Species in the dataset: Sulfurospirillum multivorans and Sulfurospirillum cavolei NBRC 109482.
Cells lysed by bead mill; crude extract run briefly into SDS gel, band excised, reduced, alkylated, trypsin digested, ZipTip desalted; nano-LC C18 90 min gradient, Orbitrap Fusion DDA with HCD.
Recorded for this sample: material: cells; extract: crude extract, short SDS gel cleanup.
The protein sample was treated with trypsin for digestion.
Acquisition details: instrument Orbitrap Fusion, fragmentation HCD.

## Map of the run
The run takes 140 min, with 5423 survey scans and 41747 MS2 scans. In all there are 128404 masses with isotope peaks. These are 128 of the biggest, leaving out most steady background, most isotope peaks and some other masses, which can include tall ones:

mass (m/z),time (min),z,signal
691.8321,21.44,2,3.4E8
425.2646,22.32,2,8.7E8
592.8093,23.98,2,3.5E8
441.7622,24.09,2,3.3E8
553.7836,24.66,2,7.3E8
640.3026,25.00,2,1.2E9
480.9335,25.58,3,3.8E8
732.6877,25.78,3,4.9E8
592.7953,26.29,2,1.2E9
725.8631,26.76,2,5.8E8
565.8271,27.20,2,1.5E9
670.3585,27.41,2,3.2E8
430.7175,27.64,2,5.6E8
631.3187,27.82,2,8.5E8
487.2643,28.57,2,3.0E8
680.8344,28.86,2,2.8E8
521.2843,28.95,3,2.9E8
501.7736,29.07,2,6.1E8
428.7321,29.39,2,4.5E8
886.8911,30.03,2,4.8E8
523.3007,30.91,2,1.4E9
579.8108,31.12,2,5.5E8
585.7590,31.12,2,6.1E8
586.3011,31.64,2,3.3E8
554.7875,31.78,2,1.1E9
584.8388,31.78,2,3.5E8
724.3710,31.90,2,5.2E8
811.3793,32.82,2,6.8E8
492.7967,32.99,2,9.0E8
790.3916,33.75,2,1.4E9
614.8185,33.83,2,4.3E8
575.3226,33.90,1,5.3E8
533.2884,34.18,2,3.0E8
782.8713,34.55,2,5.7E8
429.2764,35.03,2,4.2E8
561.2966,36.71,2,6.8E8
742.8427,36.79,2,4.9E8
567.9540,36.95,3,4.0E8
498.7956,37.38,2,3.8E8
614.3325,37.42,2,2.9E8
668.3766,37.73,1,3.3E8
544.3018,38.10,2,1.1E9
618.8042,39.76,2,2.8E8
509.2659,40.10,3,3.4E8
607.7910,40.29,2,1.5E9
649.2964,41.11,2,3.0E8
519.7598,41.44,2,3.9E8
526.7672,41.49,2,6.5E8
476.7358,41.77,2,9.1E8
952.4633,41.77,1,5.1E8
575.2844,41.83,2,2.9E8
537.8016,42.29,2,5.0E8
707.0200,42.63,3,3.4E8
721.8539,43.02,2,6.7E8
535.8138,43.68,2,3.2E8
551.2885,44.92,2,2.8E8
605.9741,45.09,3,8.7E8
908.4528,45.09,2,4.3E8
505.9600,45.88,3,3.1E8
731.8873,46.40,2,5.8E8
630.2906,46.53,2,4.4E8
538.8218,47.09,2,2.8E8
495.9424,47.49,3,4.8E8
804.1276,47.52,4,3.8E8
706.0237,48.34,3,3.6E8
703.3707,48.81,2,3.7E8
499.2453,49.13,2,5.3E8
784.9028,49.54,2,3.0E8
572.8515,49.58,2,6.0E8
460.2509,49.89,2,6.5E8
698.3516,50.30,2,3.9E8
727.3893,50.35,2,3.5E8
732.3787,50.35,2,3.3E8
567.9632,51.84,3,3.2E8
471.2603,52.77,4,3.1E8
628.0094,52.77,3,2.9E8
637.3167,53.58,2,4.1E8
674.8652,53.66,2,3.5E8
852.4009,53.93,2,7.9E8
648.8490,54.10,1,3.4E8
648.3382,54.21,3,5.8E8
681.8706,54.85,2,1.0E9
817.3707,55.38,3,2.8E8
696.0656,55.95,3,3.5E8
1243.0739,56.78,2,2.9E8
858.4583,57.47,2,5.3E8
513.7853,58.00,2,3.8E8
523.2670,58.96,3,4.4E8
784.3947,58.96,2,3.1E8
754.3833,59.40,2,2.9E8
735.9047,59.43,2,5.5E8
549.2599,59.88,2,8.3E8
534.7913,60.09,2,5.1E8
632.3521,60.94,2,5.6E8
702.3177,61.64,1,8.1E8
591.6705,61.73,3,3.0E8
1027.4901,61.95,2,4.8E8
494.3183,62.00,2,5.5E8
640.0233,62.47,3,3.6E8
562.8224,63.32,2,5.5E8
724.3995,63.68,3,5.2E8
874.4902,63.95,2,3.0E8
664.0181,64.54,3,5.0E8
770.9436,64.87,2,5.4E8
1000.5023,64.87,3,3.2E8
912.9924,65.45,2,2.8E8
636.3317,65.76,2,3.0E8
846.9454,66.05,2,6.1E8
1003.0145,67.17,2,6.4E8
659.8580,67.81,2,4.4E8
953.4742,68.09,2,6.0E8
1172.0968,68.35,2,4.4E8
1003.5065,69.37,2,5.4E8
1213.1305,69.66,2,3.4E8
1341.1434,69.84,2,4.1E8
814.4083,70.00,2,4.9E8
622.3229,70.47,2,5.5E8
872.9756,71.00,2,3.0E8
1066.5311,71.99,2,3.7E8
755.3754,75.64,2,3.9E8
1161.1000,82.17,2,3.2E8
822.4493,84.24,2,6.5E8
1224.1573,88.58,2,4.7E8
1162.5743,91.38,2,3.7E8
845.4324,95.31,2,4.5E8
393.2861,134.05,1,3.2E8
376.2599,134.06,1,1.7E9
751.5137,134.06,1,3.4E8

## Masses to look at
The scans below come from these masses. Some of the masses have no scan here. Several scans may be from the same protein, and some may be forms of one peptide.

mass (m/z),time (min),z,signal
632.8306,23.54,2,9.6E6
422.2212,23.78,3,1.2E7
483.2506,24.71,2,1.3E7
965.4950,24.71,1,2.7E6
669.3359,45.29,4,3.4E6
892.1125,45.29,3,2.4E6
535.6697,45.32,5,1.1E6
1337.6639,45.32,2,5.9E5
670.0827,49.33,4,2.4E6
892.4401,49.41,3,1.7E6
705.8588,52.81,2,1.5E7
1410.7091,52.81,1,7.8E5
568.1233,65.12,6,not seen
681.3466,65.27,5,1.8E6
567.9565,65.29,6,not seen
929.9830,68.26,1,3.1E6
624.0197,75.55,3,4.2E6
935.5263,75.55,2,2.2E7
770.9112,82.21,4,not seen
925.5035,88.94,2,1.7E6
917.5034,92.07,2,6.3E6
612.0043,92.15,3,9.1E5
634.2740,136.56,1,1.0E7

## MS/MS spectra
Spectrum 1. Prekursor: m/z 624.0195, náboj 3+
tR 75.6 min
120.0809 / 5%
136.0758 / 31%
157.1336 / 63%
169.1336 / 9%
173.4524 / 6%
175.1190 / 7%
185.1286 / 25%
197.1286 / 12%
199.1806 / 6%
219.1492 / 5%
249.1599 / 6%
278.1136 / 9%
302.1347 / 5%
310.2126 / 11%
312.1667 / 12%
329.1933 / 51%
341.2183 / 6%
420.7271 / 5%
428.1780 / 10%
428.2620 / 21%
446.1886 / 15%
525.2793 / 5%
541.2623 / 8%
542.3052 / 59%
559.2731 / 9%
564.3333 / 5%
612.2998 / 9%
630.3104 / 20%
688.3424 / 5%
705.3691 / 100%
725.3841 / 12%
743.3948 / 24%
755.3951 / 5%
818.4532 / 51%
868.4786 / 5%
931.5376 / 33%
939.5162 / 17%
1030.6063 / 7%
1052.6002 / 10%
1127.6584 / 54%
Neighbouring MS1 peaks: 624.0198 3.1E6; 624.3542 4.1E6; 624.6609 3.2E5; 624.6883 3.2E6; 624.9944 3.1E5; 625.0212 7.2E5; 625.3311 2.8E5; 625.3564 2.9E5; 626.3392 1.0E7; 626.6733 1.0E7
Annotated peaks: y1 = 175.12 | y3 = 329.19 | y4 = 428.26 | y5 = 542.31 | y6 = 705.37 | y7 = 818.45 | y8 = 931.54 | y9 = 1030.61 | y10 = 1127.66 | y10++ = 564.33 | b2 = 185.13 | b7 = 630.31 | b8 = 743.39 | b10 = 939.52 | b11 = 1052.60 | y3-NH3 = 312.17 | y5-NH3 = 525.28 | y6-NH3 = 688.34 | b7-H2O = 612.30 | b8-H2O = 725.38 | a2 = 157.13 | int PV-CO = 169.13 | int PV = 197.13 | int YN = 278.11 | int SVD = 302.13 | int IPV = 310.21 | imm(Y) = 136.08
Putative peptide: AISGSVDIPVLLYNVPGR, 99%
Protein: 4-hydroxy-tetrahydrodipicolinate synthase (dapA, A0AA86DZF3)

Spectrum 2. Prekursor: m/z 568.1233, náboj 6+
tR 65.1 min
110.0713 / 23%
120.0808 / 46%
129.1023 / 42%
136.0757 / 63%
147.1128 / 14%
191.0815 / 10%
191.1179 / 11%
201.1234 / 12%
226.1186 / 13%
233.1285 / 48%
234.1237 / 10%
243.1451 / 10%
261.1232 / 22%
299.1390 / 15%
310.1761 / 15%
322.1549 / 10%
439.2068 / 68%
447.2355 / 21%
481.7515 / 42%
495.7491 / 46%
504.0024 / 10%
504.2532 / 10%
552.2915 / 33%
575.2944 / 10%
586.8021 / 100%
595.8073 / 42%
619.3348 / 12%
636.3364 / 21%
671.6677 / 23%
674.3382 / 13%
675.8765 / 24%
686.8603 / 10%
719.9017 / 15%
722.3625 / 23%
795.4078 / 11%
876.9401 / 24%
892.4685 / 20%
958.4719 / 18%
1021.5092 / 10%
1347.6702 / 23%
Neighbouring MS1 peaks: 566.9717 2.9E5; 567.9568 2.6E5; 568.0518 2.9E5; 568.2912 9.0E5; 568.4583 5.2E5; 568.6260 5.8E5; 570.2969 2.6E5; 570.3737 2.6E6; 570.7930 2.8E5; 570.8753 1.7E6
Annotated peaks: y1 = 147.11 | y2 = 310.18 | y3 = 447.24 | y4 = 575.29 | y5 = 722.36 | y7 = 892.47 | y8 = 1021.51 | y11 = 1347.67 | y11++ = 674.34 | y13++ = 795.41 | y14++ = 876.94 | y15++ = 958.47 | y16+++ = 671.67 | b9++ = 439.21 | b10++ = 495.75 | b11++ = 552.29 | b12++ = 595.81 | y1-H2O = 129.10 | b12-H2O++ = 586.80 | b13-H2O++ = 636.34 | b14-H2O++ = 686.86 | a2 = 191.12 | int LS = 201.12 | int PY-CO = 233.13 | int NK = 243.15 | int PY = 261.12 | imm(H) = 110.07 | imm(F) = 120.08 | imm(Y) = 136.08
Putative peptide: FAQAHGAHGILSVTPYYNKPTQEGLFQHYK selected as M+1, 99%
Protein: 4-hydroxy-tetrahydrodipicolinate synthase (dapA, A0AA86DZF3)

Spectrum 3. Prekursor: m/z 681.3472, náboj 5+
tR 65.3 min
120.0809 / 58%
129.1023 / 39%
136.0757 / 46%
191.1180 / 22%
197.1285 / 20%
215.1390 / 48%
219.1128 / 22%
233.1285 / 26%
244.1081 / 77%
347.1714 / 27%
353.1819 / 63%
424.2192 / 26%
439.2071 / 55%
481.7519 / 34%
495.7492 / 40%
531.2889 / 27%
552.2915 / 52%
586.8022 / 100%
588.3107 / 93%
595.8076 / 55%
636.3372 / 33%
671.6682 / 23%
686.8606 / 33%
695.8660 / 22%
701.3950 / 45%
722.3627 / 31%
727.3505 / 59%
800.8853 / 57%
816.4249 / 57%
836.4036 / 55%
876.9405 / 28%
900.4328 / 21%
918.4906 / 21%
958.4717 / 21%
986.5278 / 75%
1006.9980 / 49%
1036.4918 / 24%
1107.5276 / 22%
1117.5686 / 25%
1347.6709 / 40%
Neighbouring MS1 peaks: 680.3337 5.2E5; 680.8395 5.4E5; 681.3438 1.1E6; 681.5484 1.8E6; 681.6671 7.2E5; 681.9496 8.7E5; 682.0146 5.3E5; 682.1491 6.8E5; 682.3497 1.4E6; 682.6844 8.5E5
Annotated peaks: y5 = 722.36 | y11 = 1347.67 | y14++ = 876.94 | y15++ = 958.47 | y16++ = 1007.00 | y16+++ = 671.67 | b2 = 219.11 | b3 = 347.17 | b9++ = 439.21 | b10++ = 495.75 | b11++ = 552.29 | b12++ = 595.81 | b14++ = 695.87 | y1-H2O = 129.10 | b12-H2O++ = 586.80 | b13-H2O++ = 636.34 | b14-H2O++ = 686.86 | a2 = 191.12 | imm(F) = 120.08 | imm(Y) = 136.08
Putative peptide: FAQAHGAHGILSVTPYYNKPTQEGLFQHYK, 90%
Protein: 4-hydroxy-tetrahydrodipicolinate synthase (dapA, A0AA86DZF3)

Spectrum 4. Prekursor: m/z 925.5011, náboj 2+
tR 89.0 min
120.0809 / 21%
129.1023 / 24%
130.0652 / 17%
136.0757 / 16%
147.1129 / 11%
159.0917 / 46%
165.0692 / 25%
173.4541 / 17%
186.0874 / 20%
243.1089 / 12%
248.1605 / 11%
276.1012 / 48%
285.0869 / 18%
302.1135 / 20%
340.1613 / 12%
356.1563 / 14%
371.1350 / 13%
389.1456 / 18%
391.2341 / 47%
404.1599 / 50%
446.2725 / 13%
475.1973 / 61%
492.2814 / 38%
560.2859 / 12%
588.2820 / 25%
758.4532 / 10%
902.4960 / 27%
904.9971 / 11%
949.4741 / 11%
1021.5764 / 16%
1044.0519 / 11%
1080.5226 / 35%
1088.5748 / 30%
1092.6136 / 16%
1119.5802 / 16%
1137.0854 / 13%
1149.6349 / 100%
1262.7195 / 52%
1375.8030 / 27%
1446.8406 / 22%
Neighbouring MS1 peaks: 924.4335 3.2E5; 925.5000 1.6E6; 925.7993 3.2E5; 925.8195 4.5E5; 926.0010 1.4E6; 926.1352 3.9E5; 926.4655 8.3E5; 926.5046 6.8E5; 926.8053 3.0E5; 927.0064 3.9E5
Annotated peaks: y1 = 147.11 | y3 = 391.23 | y4 = 492.28 | y9 = 1021.58 | y10 = 1092.61 | y11 = 1149.63 | y12 = 1262.72 | y13 = 1375.80 | y14 = 1446.84 | b2 = 276.10 | b3 = 404.16 | b4 = 475.20 | b5 = 588.28 | y1-H2O = 129.10 | b3-CH4SO = 340.16 | a5 = 560.29 | imm(F) = 120.08
Putative peptide: M(+15.99)QQALLGAMTALITPFK, 99%
Protein: 4-hydroxy-tetrahydrodipicolinate synthase (dapA, A0AA86DZF3)

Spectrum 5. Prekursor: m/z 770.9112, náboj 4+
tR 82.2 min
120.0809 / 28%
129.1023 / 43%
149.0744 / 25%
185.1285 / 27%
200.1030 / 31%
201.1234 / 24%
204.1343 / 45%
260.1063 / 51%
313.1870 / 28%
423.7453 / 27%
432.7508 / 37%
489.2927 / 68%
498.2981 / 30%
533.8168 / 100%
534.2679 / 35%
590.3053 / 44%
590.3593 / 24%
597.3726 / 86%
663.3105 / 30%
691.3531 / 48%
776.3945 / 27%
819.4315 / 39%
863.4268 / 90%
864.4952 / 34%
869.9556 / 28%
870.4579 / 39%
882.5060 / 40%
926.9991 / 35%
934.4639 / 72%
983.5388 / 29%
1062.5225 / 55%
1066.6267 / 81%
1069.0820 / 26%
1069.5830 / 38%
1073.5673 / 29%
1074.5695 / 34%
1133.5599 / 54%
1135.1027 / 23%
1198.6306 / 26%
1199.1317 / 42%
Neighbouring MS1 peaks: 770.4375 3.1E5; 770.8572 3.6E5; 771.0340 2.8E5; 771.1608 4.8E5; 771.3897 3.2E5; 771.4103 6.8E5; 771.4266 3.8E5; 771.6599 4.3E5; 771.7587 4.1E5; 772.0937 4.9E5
Annotated peaks: y14++ = 819.43 | y15++ = 869.96 | y19++ = 1069.08 | y22++ = 1198.63 | b2 = 260.11 | y1-H2O = 129.10 | y2-NH3 = 201.12 | imm(F) = 120.08 | y15++ isotope = 870.46 | y19++ isotope = 1069.58 | y22++ isotope = 1199.13
Putative peptide: MQQALLGAMTALITPFKN(+0.98)GKLDEVQYAK, 45%
Protein: 4-hydroxy-tetrahydrodipicolinate synthase (dapA, A0AA86DZF3), if the peptide is right

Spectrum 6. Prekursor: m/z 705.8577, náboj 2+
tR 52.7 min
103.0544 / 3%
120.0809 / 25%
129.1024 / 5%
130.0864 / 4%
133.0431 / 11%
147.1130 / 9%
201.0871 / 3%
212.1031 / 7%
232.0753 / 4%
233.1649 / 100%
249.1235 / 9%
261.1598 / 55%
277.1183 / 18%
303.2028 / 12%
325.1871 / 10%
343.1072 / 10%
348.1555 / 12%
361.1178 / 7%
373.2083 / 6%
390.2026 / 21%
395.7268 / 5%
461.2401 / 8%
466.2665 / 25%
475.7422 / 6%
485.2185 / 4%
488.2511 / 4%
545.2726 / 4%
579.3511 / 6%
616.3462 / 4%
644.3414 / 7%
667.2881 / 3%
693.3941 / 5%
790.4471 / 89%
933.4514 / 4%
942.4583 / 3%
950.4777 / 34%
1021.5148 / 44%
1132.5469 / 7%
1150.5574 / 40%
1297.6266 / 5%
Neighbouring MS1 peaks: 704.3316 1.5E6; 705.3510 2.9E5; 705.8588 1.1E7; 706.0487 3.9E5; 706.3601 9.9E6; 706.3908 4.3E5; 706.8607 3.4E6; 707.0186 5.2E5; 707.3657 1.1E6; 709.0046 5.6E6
Annotated peaks: y1 = 147.11 | y3 = 303.20 | y4 = 466.27 | y5 = 579.35 | y6 = 693.39 | y7 = 790.45 | y7++ = 395.73 | y8 = 950.48 | y8++ = 475.74 | y9 = 1021.51 | y10 = 1150.56 | y11 = 1297.63 | b2 = 261.16 | b3 = 390.20 | b4 = 461.24 | y1-H2O = 129.10 | y1-NH3 = 130.09 | y8-NH3 = 933.45 | y10-H2O = 1132.55 | a2 = 233.16 | int EA = 201.09 | int PN = 212.10 | int AC(+57.02) = 232.08 | int FE-CO = 249.12 | int FE = 277.12 | int PNI = 325.19 | int EAC(+57.02)-H2O = 343.11 | int FEA = 348.16 | int EAC(+57.02) = 361.12 | int C(+57.02)PNI = 485.22 | int PNIY = 488.25 | int PNIYG = 545.27 | int PNIYGV = 644.34 | imm(F) = 120.08 | imm(C(cam)) = 133.04
Putative peptide: LFEAC(+57.02)PNIYGVK, 99%
Protein: 4-hydroxy-tetrahydrodipicolinate synthase (dapA, A0AA86DZF3)

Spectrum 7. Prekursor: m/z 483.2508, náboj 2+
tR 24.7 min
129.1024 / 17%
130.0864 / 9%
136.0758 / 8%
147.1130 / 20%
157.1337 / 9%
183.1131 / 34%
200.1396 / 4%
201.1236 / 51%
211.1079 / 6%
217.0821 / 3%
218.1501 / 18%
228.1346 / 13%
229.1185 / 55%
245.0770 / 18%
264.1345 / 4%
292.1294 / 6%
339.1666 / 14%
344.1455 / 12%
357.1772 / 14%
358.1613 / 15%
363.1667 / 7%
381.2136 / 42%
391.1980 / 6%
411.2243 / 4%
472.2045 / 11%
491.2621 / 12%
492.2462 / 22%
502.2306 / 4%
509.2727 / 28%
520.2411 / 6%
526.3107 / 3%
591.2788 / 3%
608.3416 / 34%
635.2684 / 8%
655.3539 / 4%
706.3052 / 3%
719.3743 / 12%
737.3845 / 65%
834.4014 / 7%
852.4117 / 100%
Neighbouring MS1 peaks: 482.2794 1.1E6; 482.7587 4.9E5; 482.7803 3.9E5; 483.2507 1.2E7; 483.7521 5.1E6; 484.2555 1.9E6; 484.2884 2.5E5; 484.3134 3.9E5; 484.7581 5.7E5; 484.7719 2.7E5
Annotated peaks: y1 = 147.11 | y2 = 218.15 | y3 = 381.21 | y4 = 509.27 | y5 = 608.34 | y6 = 737.38 | y7 = 852.41 | b2 = 229.12 | b3 = 358.16 | y1-H2O = 129.10 | y1-NH3 = 130.09 | y2-H2O = 200.14 | y4-H2O = 491.26 | y4-NH3 = 492.25 | y6-H2O = 719.37 | y7-H2O = 834.40 | b2-H2O = 211.11 | a2 = 201.12 | int DE-CO = 217.08 | int VQ = 228.13 | int DE = 245.08 | int QY-CO = 264.13 | int QY = 292.13 | int EVQ-H2O = 339.17 | int DEV = 344.15 | int EVQ = 357.18 | int QYA = 363.17 | int VQY = 391.20 | int DEVQ = 472.20 | int EVQY = 520.24 | imm(Y) = 136.08
Putative peptide: LDEVQYAK, 99%
Protein: 4-hydroxy-tetrahydrodipicolinate synthase (dapA, A0AA86DZF3)

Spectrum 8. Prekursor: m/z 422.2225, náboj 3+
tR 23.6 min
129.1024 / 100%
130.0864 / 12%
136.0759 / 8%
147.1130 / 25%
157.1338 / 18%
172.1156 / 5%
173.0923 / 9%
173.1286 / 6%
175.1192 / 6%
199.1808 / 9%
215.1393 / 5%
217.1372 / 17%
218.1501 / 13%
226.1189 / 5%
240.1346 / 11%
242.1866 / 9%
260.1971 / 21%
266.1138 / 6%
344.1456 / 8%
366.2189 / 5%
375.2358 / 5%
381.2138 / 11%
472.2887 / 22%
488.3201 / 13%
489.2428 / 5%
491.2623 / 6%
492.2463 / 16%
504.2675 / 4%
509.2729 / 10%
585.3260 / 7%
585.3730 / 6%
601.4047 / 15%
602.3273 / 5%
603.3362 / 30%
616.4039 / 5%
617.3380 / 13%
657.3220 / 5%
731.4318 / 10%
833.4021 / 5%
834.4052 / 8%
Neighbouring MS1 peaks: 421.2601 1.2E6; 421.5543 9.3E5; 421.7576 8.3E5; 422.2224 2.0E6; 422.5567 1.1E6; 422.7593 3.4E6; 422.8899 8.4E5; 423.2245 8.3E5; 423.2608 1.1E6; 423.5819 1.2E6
Relative to scan 7, this peptide measures about 299.16 Da heavier. Shared peaks include that scan's y1, y2, y3 and y4. Shifted by that mass: scan 7's b3 to 657.32 (b6 here).
Annotated peaks: y1 = 147.11 | y2 = 218.15 | y3 = 381.21 | y4 = 509.27 | b6 = 657.32 | y1-H2O = 129.10 | y1-NH3 = 130.09 | y4-H2O = 491.26 | y4-NH3 = 492.25 | y7-H2O = 834.41 | int DEV = 344.15 | imm(Y) = 136.08
Putative peptide: NGKLDEVQYAK, 99%
Protein: 4-hydroxy-tetrahydrodipicolinate synthase (dapA, A0AA86DZF3)

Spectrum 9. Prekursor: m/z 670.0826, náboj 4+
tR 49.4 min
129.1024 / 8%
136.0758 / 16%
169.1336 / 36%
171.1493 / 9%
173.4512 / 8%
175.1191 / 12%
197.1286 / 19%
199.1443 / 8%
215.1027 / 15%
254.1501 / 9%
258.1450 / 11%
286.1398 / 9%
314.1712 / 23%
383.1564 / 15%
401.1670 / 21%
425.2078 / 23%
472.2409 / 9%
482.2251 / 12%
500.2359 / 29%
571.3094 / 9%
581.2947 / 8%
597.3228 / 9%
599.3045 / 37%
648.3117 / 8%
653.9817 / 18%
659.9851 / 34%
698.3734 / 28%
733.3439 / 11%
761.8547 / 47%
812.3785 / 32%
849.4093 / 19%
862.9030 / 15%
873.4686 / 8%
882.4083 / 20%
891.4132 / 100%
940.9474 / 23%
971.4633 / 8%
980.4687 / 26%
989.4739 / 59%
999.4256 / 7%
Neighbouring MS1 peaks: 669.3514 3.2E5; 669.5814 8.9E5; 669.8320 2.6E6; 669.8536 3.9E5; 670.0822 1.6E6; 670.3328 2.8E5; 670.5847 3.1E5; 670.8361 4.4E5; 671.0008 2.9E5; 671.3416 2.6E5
Annotated peaks: y1 = 175.12 | y4 = 597.32 | y6 = 849.41 | y6++ = 425.21 | y12++ = 733.34 | y13++ = 761.85 | y14++ = 812.38 | y15++ = 862.90 | y16++ = 891.41 | y17++ = 940.95 | y18++ = 989.47 | y18+++ = 659.99 | b3 = 286.14 | b4 = 401.17 | b5 = 500.24 | b6 = 599.30 | b7 = 698.37 | y16-H2O++ = 882.41 | y18-H2O++ = 980.47 | b4-H2O = 383.16 | b5-H2O = 482.23 | b6-H2O = 581.29 | a3 = 258.15 | a5 = 472.24 | a6 = 571.31 | int VP-CO = 169.13 | int VV-CO = 171.15 | int VP = 197.13 | int VV = 199.14 | int DV = 215.10 | int PVG = 254.15 | int DVV = 314.17
Putative peptide: N(+0.98)GIDVVVPVGTTGESATLDHDEHRR selected as M+2, 90%
Protein: 4-hydroxy-tetrahydrodipicolinate synthase (dapA, A0AA86DZF3)

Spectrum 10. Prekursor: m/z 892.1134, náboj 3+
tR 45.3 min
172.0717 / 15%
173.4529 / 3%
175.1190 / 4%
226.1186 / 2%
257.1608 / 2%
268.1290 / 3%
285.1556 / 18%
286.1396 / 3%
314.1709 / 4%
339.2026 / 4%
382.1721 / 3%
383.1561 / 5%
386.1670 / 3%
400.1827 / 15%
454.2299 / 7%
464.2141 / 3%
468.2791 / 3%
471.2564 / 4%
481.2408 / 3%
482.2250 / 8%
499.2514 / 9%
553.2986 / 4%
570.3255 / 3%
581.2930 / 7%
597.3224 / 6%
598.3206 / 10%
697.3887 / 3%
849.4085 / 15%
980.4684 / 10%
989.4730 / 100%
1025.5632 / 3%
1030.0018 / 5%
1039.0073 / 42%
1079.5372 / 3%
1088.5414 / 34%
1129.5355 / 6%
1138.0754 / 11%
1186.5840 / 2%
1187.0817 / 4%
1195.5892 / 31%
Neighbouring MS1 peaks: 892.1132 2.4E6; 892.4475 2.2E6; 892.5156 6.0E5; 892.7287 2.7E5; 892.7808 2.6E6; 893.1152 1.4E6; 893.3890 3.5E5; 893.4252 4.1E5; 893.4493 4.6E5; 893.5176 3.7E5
Annotated peaks: y1 = 175.12 | y3 = 468.28 | y4 = 597.32 | y6 = 849.41 | y18++ = 989.47 | y19++ = 1039.01 | y20++ = 1088.54 | y21++ = 1138.08 | y22++ = 1195.59 | b2 = 172.07 | b3 = 285.16 | b4 = 400.18 | b5 = 499.25 | b6 = 598.32 | b7 = 697.39 | y18-H2O++ = 980.47 | y19-H2O++ = 1030.00 | y20-H2O++ = 1079.54 | y22-H2O++ = 1186.58 | y22-NH3++ = 1187.08 | b3-NH3 = 268.13 | b4-H2O = 382.17 | b4-NH3 = 383.16 | b5-H2O = 481.24 | b5-NH3 = 482.23 | b6-NH3 = 581.29 | a3 = 257.16 | a5 = 471.26 | a6 = 570.33 | int GID = 286.14 | int DVV = 314.17
Putative peptide: NGIDVVVPVGTTGESATLDHDEHRR, 90%
Protein: 4-hydroxy-tetrahydrodipicolinate synthase (dapA, A0AA86DZF3)

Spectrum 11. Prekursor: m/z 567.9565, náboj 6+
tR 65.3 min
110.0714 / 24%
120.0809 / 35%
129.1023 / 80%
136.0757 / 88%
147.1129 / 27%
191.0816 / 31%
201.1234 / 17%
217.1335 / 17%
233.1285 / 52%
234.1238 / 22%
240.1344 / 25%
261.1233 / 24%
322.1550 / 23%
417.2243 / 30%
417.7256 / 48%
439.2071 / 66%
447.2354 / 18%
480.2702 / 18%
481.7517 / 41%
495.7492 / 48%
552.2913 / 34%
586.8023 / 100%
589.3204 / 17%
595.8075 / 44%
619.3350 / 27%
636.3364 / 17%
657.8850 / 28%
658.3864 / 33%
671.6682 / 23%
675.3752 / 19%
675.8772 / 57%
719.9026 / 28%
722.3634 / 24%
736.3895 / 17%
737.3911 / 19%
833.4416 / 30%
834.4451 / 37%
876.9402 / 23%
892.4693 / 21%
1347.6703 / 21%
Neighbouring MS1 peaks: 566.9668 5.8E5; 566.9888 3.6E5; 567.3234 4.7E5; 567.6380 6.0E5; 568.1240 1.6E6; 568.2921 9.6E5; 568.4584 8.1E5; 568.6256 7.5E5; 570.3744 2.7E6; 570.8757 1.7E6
The same neutral mass as scan 3, in a different charge state and at about the same time. Shared peaks include that scan's b9++, b10++, b11++, b12++, y5, y11, y14++ and y16+++.
Annotated peaks: y1 = 147.11 | y3 = 447.24 | y5 = 722.36 | y7 = 892.47 | y11 = 1347.67 | y14++ = 876.94 | y16+++ = 671.67 | b9++ = 439.21 | b10++ = 495.75 | b11++ = 552.29 | b12++ = 595.81 | y1-H2O = 129.10 | b12-H2O++ = 586.80 | b13-H2O++ = 636.34 | int LS = 201.12 | int PY-CO = 233.13 | int PY = 261.12 | imm(H) = 110.07 | imm(F) = 120.08 | imm(Y) = 136.08
Putative peptide: FAQAHGAHGILSVTPYYNKPTQEGLFQHYK, 90%
Protein: 4-hydroxy-tetrahydrodipicolinate synthase (dapA, A0AA86DZF3)

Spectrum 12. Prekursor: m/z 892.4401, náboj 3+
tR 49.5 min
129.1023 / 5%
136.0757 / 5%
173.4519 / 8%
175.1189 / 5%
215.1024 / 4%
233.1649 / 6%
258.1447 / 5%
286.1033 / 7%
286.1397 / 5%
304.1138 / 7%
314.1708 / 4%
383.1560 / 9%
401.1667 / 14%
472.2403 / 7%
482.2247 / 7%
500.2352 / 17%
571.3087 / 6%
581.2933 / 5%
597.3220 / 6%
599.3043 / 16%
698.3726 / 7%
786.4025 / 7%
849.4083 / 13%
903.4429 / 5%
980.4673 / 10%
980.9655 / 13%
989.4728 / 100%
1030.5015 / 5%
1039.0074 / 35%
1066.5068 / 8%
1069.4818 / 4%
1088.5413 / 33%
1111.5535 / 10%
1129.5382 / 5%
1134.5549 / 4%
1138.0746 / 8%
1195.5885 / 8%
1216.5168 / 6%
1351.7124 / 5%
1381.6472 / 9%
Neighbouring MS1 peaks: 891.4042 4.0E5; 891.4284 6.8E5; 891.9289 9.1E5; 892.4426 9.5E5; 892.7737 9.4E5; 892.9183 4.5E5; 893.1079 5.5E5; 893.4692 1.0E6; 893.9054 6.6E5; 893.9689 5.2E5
Against scan 10, the neutral mass is about 0.98 Da heavier. The peaks in common include that scan's y1, y4, y6, y18++, y19++, y20++, y21++ and y22++. Moved by the same mass: scan 10's b3 to 286.14, b4 to 401.17, b5 to 500.24, b6 to 599.30, b7 to 698.37.
Annotated peaks: y1 = 175.12 | y4 = 597.32 | y6 = 849.41 | y18++ = 989.47 | y19++ = 1039.01 | y20++ = 1088.54 | y21++ = 1138.07 | y22++ = 1195.59 | b3 = 286.14 | b4 = 401.17 | b5 = 500.24 | b6 = 599.30 | b7 = 698.37 | y18-H2O++ = 980.47 | y18-NH3++ = 980.97 | y19-NH3++ = 1030.50 | b4-H2O = 383.16 | b5-H2O = 482.22 | b6-H2O = 581.29 | a3 = 258.14 | a5 = 472.24 | a6 = 571.31 | int DV = 215.10 | int DVV = 314.17
Putative peptide: N(+0.98)GIDVVVPVGTTGESATLDHDEHRR, 90%
Protein: 4-hydroxy-tetrahydrodipicolinate synthase (dapA, A0AA86DZF3)

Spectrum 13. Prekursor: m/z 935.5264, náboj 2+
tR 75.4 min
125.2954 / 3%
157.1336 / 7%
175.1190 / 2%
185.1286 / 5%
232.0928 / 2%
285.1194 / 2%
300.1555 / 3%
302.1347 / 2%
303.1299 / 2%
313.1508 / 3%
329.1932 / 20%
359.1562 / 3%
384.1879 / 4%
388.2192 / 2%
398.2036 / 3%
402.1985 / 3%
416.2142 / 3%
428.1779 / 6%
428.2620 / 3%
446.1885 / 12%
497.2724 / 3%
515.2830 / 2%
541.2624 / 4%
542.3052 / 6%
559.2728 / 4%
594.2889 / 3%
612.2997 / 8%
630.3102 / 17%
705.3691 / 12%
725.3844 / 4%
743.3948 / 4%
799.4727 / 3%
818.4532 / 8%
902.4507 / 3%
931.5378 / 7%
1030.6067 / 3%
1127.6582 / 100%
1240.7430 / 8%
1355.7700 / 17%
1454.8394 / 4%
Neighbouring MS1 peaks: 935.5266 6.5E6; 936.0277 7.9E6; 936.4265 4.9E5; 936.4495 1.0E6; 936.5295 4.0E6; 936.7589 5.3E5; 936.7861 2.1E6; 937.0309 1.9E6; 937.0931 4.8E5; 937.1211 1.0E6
The same neutral mass as scan 1, at another charge and at about the same time. The peaks in common include that scan's y3, y4, y5, y6, y7, y8, y9 and y10.
Annotated peaks: y1 = 175.12 | y3 = 329.19 | y4 = 428.26 | y5 = 542.31 | y6 = 705.37 | y7 = 818.45 | y8 = 931.54 | y9 = 1030.61 | y10 = 1127.66 | y11 = 1240.74 | y12 = 1355.77 | y13 = 1454.84 | b2 = 185.13 | b5 = 416.21 | b6 = 515.28 | b7 = 630.31 | b8 = 743.39 | b5-H2O = 398.20 | b6-H2O = 497.27 | b7-H2O = 612.30 | b8-H2O = 725.38 | a2 = 157.13 | a5 = 388.22 | int SGS = 232.09 | int SVD = 302.13 | int GSVD = 359.16
Putative peptide: AISGSVDIPVLLYNVPGR, 99%
Protein: 4-hydroxy-tetrahydrodipicolinate synthase (dapA, A0AA86DZF3)

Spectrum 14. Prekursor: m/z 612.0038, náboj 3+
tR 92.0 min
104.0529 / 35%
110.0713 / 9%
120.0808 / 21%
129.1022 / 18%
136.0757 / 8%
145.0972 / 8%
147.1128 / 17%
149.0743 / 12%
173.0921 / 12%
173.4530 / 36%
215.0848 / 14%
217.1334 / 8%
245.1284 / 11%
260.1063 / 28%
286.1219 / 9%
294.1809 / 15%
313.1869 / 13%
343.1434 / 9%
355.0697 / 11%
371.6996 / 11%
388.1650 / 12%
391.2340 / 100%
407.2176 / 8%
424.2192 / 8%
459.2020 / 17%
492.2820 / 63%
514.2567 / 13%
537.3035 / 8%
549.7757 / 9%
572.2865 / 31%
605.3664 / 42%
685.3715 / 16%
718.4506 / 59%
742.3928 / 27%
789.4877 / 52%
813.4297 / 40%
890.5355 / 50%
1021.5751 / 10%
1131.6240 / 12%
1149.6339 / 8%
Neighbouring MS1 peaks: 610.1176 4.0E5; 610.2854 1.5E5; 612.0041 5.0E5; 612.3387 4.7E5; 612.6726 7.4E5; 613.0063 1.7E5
Compared with scan 4, this peptide measures about 16.00 Da lighter. Recurring here: scan 4's y1, y3, y4, y9 and y11. Shifted by that mass: scan 4's b2 to 260.11, b3 to 388.17, b4 to 459.20, b5 to 572.29.
Annotated peaks: y1 = 147.11 | y2 = 294.18 | y3 = 391.23 | y4 = 492.28 | y5 = 605.37 | y6 = 718.45 | y7 = 789.49 | y8 = 890.54 | y9 = 1021.58 | y11 = 1149.63 | b2 = 260.11 | b3 = 388.17 | b4 = 459.20 | b5 = 572.29 | b6 = 685.37 | b7 = 742.39 | b8 = 813.43 | y1-H2O = 129.10 | y11-H2O = 1131.62 | int TA-CO = 145.10 | int TA = 173.09 | int PF-CO = 217.13 | int PF = 245.13 | int QAL = 313.19 | imm(M) = 104.05 | imm(F) = 120.08
Putative peptide: MQQALLGAMTALITPFK, 99%
Protein: 4-hydroxy-tetrahydrodipicolinate synthase (dapA, A0AA86DZF3)

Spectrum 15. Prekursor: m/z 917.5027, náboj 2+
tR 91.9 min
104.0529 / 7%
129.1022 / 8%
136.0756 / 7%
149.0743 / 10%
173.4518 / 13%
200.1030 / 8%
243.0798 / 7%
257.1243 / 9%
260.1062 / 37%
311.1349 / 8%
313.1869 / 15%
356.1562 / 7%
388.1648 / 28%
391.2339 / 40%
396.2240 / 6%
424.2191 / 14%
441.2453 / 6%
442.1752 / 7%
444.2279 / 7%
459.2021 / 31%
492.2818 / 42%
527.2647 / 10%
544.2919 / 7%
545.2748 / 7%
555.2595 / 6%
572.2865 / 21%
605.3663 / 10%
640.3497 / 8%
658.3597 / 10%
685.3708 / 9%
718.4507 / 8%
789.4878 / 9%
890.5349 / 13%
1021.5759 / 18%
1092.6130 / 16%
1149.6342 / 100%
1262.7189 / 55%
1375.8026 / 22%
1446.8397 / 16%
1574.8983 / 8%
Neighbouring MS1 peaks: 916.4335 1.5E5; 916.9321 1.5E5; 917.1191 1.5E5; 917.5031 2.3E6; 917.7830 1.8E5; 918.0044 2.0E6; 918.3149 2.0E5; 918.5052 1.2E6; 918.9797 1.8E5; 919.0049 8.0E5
The same neutral mass as scan 14, at another charge and at about the same time. The peaks in common include that scan's y3, y4, y5, y6, y7, y8, y9 and y11.
Annotated peaks: y3 = 391.23 | y4 = 492.28 | y5 = 605.37 | y6 = 718.45 | y7 = 789.49 | y8 = 890.53 | y9 = 1021.58 | y10 = 1092.61 | y11 = 1149.63 | y12 = 1262.72 | y13 = 1375.80 | y14 = 1446.84 | y15 = 1574.90 | b2 = 260.11 | b3 = 388.16 | b4 = 459.20 | b5 = 572.29 | b6 = 685.37 | y1-H2O = 129.10 | b2-NH3 = 243.08 | b4-NH3 = 442.18 | b5-NH3 = 555.26 | a5 = 544.29 | int QA = 200.10 | int QQ = 257.12 | int QAL = 313.19 | int QQAL = 441.25 | imm(M) = 104.05
Putative peptide: MQQALLGAMTALITPFK, 99%
Protein: 4-hydroxy-tetrahydrodipicolinate synthase (dapA, A0AA86DZF3)

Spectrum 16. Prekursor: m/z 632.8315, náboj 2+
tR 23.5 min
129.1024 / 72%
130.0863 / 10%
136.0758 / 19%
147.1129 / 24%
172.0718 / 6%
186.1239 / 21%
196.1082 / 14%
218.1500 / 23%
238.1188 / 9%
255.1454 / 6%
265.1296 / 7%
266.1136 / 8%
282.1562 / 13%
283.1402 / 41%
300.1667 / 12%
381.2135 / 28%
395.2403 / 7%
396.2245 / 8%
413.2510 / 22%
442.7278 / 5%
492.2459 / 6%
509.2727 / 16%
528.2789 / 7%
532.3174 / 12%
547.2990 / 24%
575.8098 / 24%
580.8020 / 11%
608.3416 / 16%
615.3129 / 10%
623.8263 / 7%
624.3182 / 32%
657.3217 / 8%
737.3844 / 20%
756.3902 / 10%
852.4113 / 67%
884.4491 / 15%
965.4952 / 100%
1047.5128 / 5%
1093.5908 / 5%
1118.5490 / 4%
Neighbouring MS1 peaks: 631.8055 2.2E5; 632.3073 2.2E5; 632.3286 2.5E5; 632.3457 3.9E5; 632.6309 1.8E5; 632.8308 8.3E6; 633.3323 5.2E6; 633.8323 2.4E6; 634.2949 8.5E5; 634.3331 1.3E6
The same neutral mass as scan 8, in a different charge state and at about the same time. Recurring here: scan 8's b6, y1, y2, y3 and y4.
Annotated peaks: y1 = 147.11 | y2 = 218.15 | y3 = 381.21 | y4 = 509.27 | y5 = 608.34 | y6 = 737.38 | y7 = 852.41 | y8 = 965.50 | y9 = 1093.59 | y9++ = 547.30 | y10++ = 575.81 | b2 = 172.07 | b3 = 300.17 | b4 = 413.25 | b5 = 528.28 | b6 = 657.32 | b7 = 756.39 | b8 = 884.45 | b8++ = 442.73 | b9 = 1047.51 | b10 = 1118.55 | y1-H2O = 129.10 | y1-NH3 = 130.09 | y4-NH3 = 492.25 | b3-H2O = 282.16 | b3-NH3 = 283.14 | b4-H2O = 395.24 | b4-NH3 = 396.22 | p-H2O++ = 623.83 | p-NH3++ = 624.32 | int GK = 186.12 | imm(Y) = 136.08
Putative peptide: NGKLDEVQYAK, 99%
Protein: 4-hydroxy-tetrahydrodipicolinate synthase (dapA, A0AA86DZF3)

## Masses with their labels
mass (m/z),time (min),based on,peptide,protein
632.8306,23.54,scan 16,NGKLDEVQYAK,dapA
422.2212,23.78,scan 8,NGKLDEVQYAK,dapA
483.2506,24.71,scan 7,LDEVQYAK,dapA
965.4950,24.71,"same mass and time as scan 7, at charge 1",LDEVQYAK,dapA
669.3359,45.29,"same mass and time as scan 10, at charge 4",NGIDVVVPVGTTGESATLDHDEHRR,dapA
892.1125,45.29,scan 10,NGIDVVVPVGTTGESATLDHDEHRR,dapA
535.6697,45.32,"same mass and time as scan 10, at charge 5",NGIDVVVPVGTTGESATLDHDEHRR,dapA
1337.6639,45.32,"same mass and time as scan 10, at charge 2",NGIDVVVPVGTTGESATLDHDEHRR,dapA
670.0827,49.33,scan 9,N(+0.98)GIDVVVPVGTTGESATLDHDEHRR selected as M+2,dapA
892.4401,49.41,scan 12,N(+0.98)GIDVVVPVGTTGESATLDHDEHRR,dapA
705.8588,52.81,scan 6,LFEAC(+57.02)PNIYGVK,dapA
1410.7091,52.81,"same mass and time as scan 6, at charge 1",LFEAC(+57.02)PNIYGVK,dapA
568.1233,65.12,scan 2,FAQAHGAHGILSVTPYYNKPTQEGLFQHYK selected as M+1,dapA
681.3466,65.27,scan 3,FAQAHGAHGILSVTPYYNKPTQEGLFQHYK,dapA
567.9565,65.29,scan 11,FAQAHGAHGILSVTPYYNKPTQEGLFQHYK,dapA
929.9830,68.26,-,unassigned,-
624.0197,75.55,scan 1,AISGSVDIPVLLYNVPGR,dapA
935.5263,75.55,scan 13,AISGSVDIPVLLYNVPGR,dapA
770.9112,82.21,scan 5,MQQALLGAMTALITPFKN(+0.98)GKLDEVQYAK (only a guess),"dapA, if the peptide is right"
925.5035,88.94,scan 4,M(+15.99)QQALLGAMTALITPFK,dapA
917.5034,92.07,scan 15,MQQALLGAMTALITPFK,dapA
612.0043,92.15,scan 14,MQQALLGAMTALITPFK,dapA
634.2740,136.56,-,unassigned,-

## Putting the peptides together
- Scans 1, 2, 3, 4, 6, 7, 8, 9, 10, 11, 12, 13, 14, 15 and 16: 7 peptides of 4-hydroxy-tetrahydrodipicolinate synthase (dapA, A0AA86DZF3). These scans cover residues 1-28, 36-60, 94-141 and 154-165 of its 297 residues. Scan 5 may belong here too.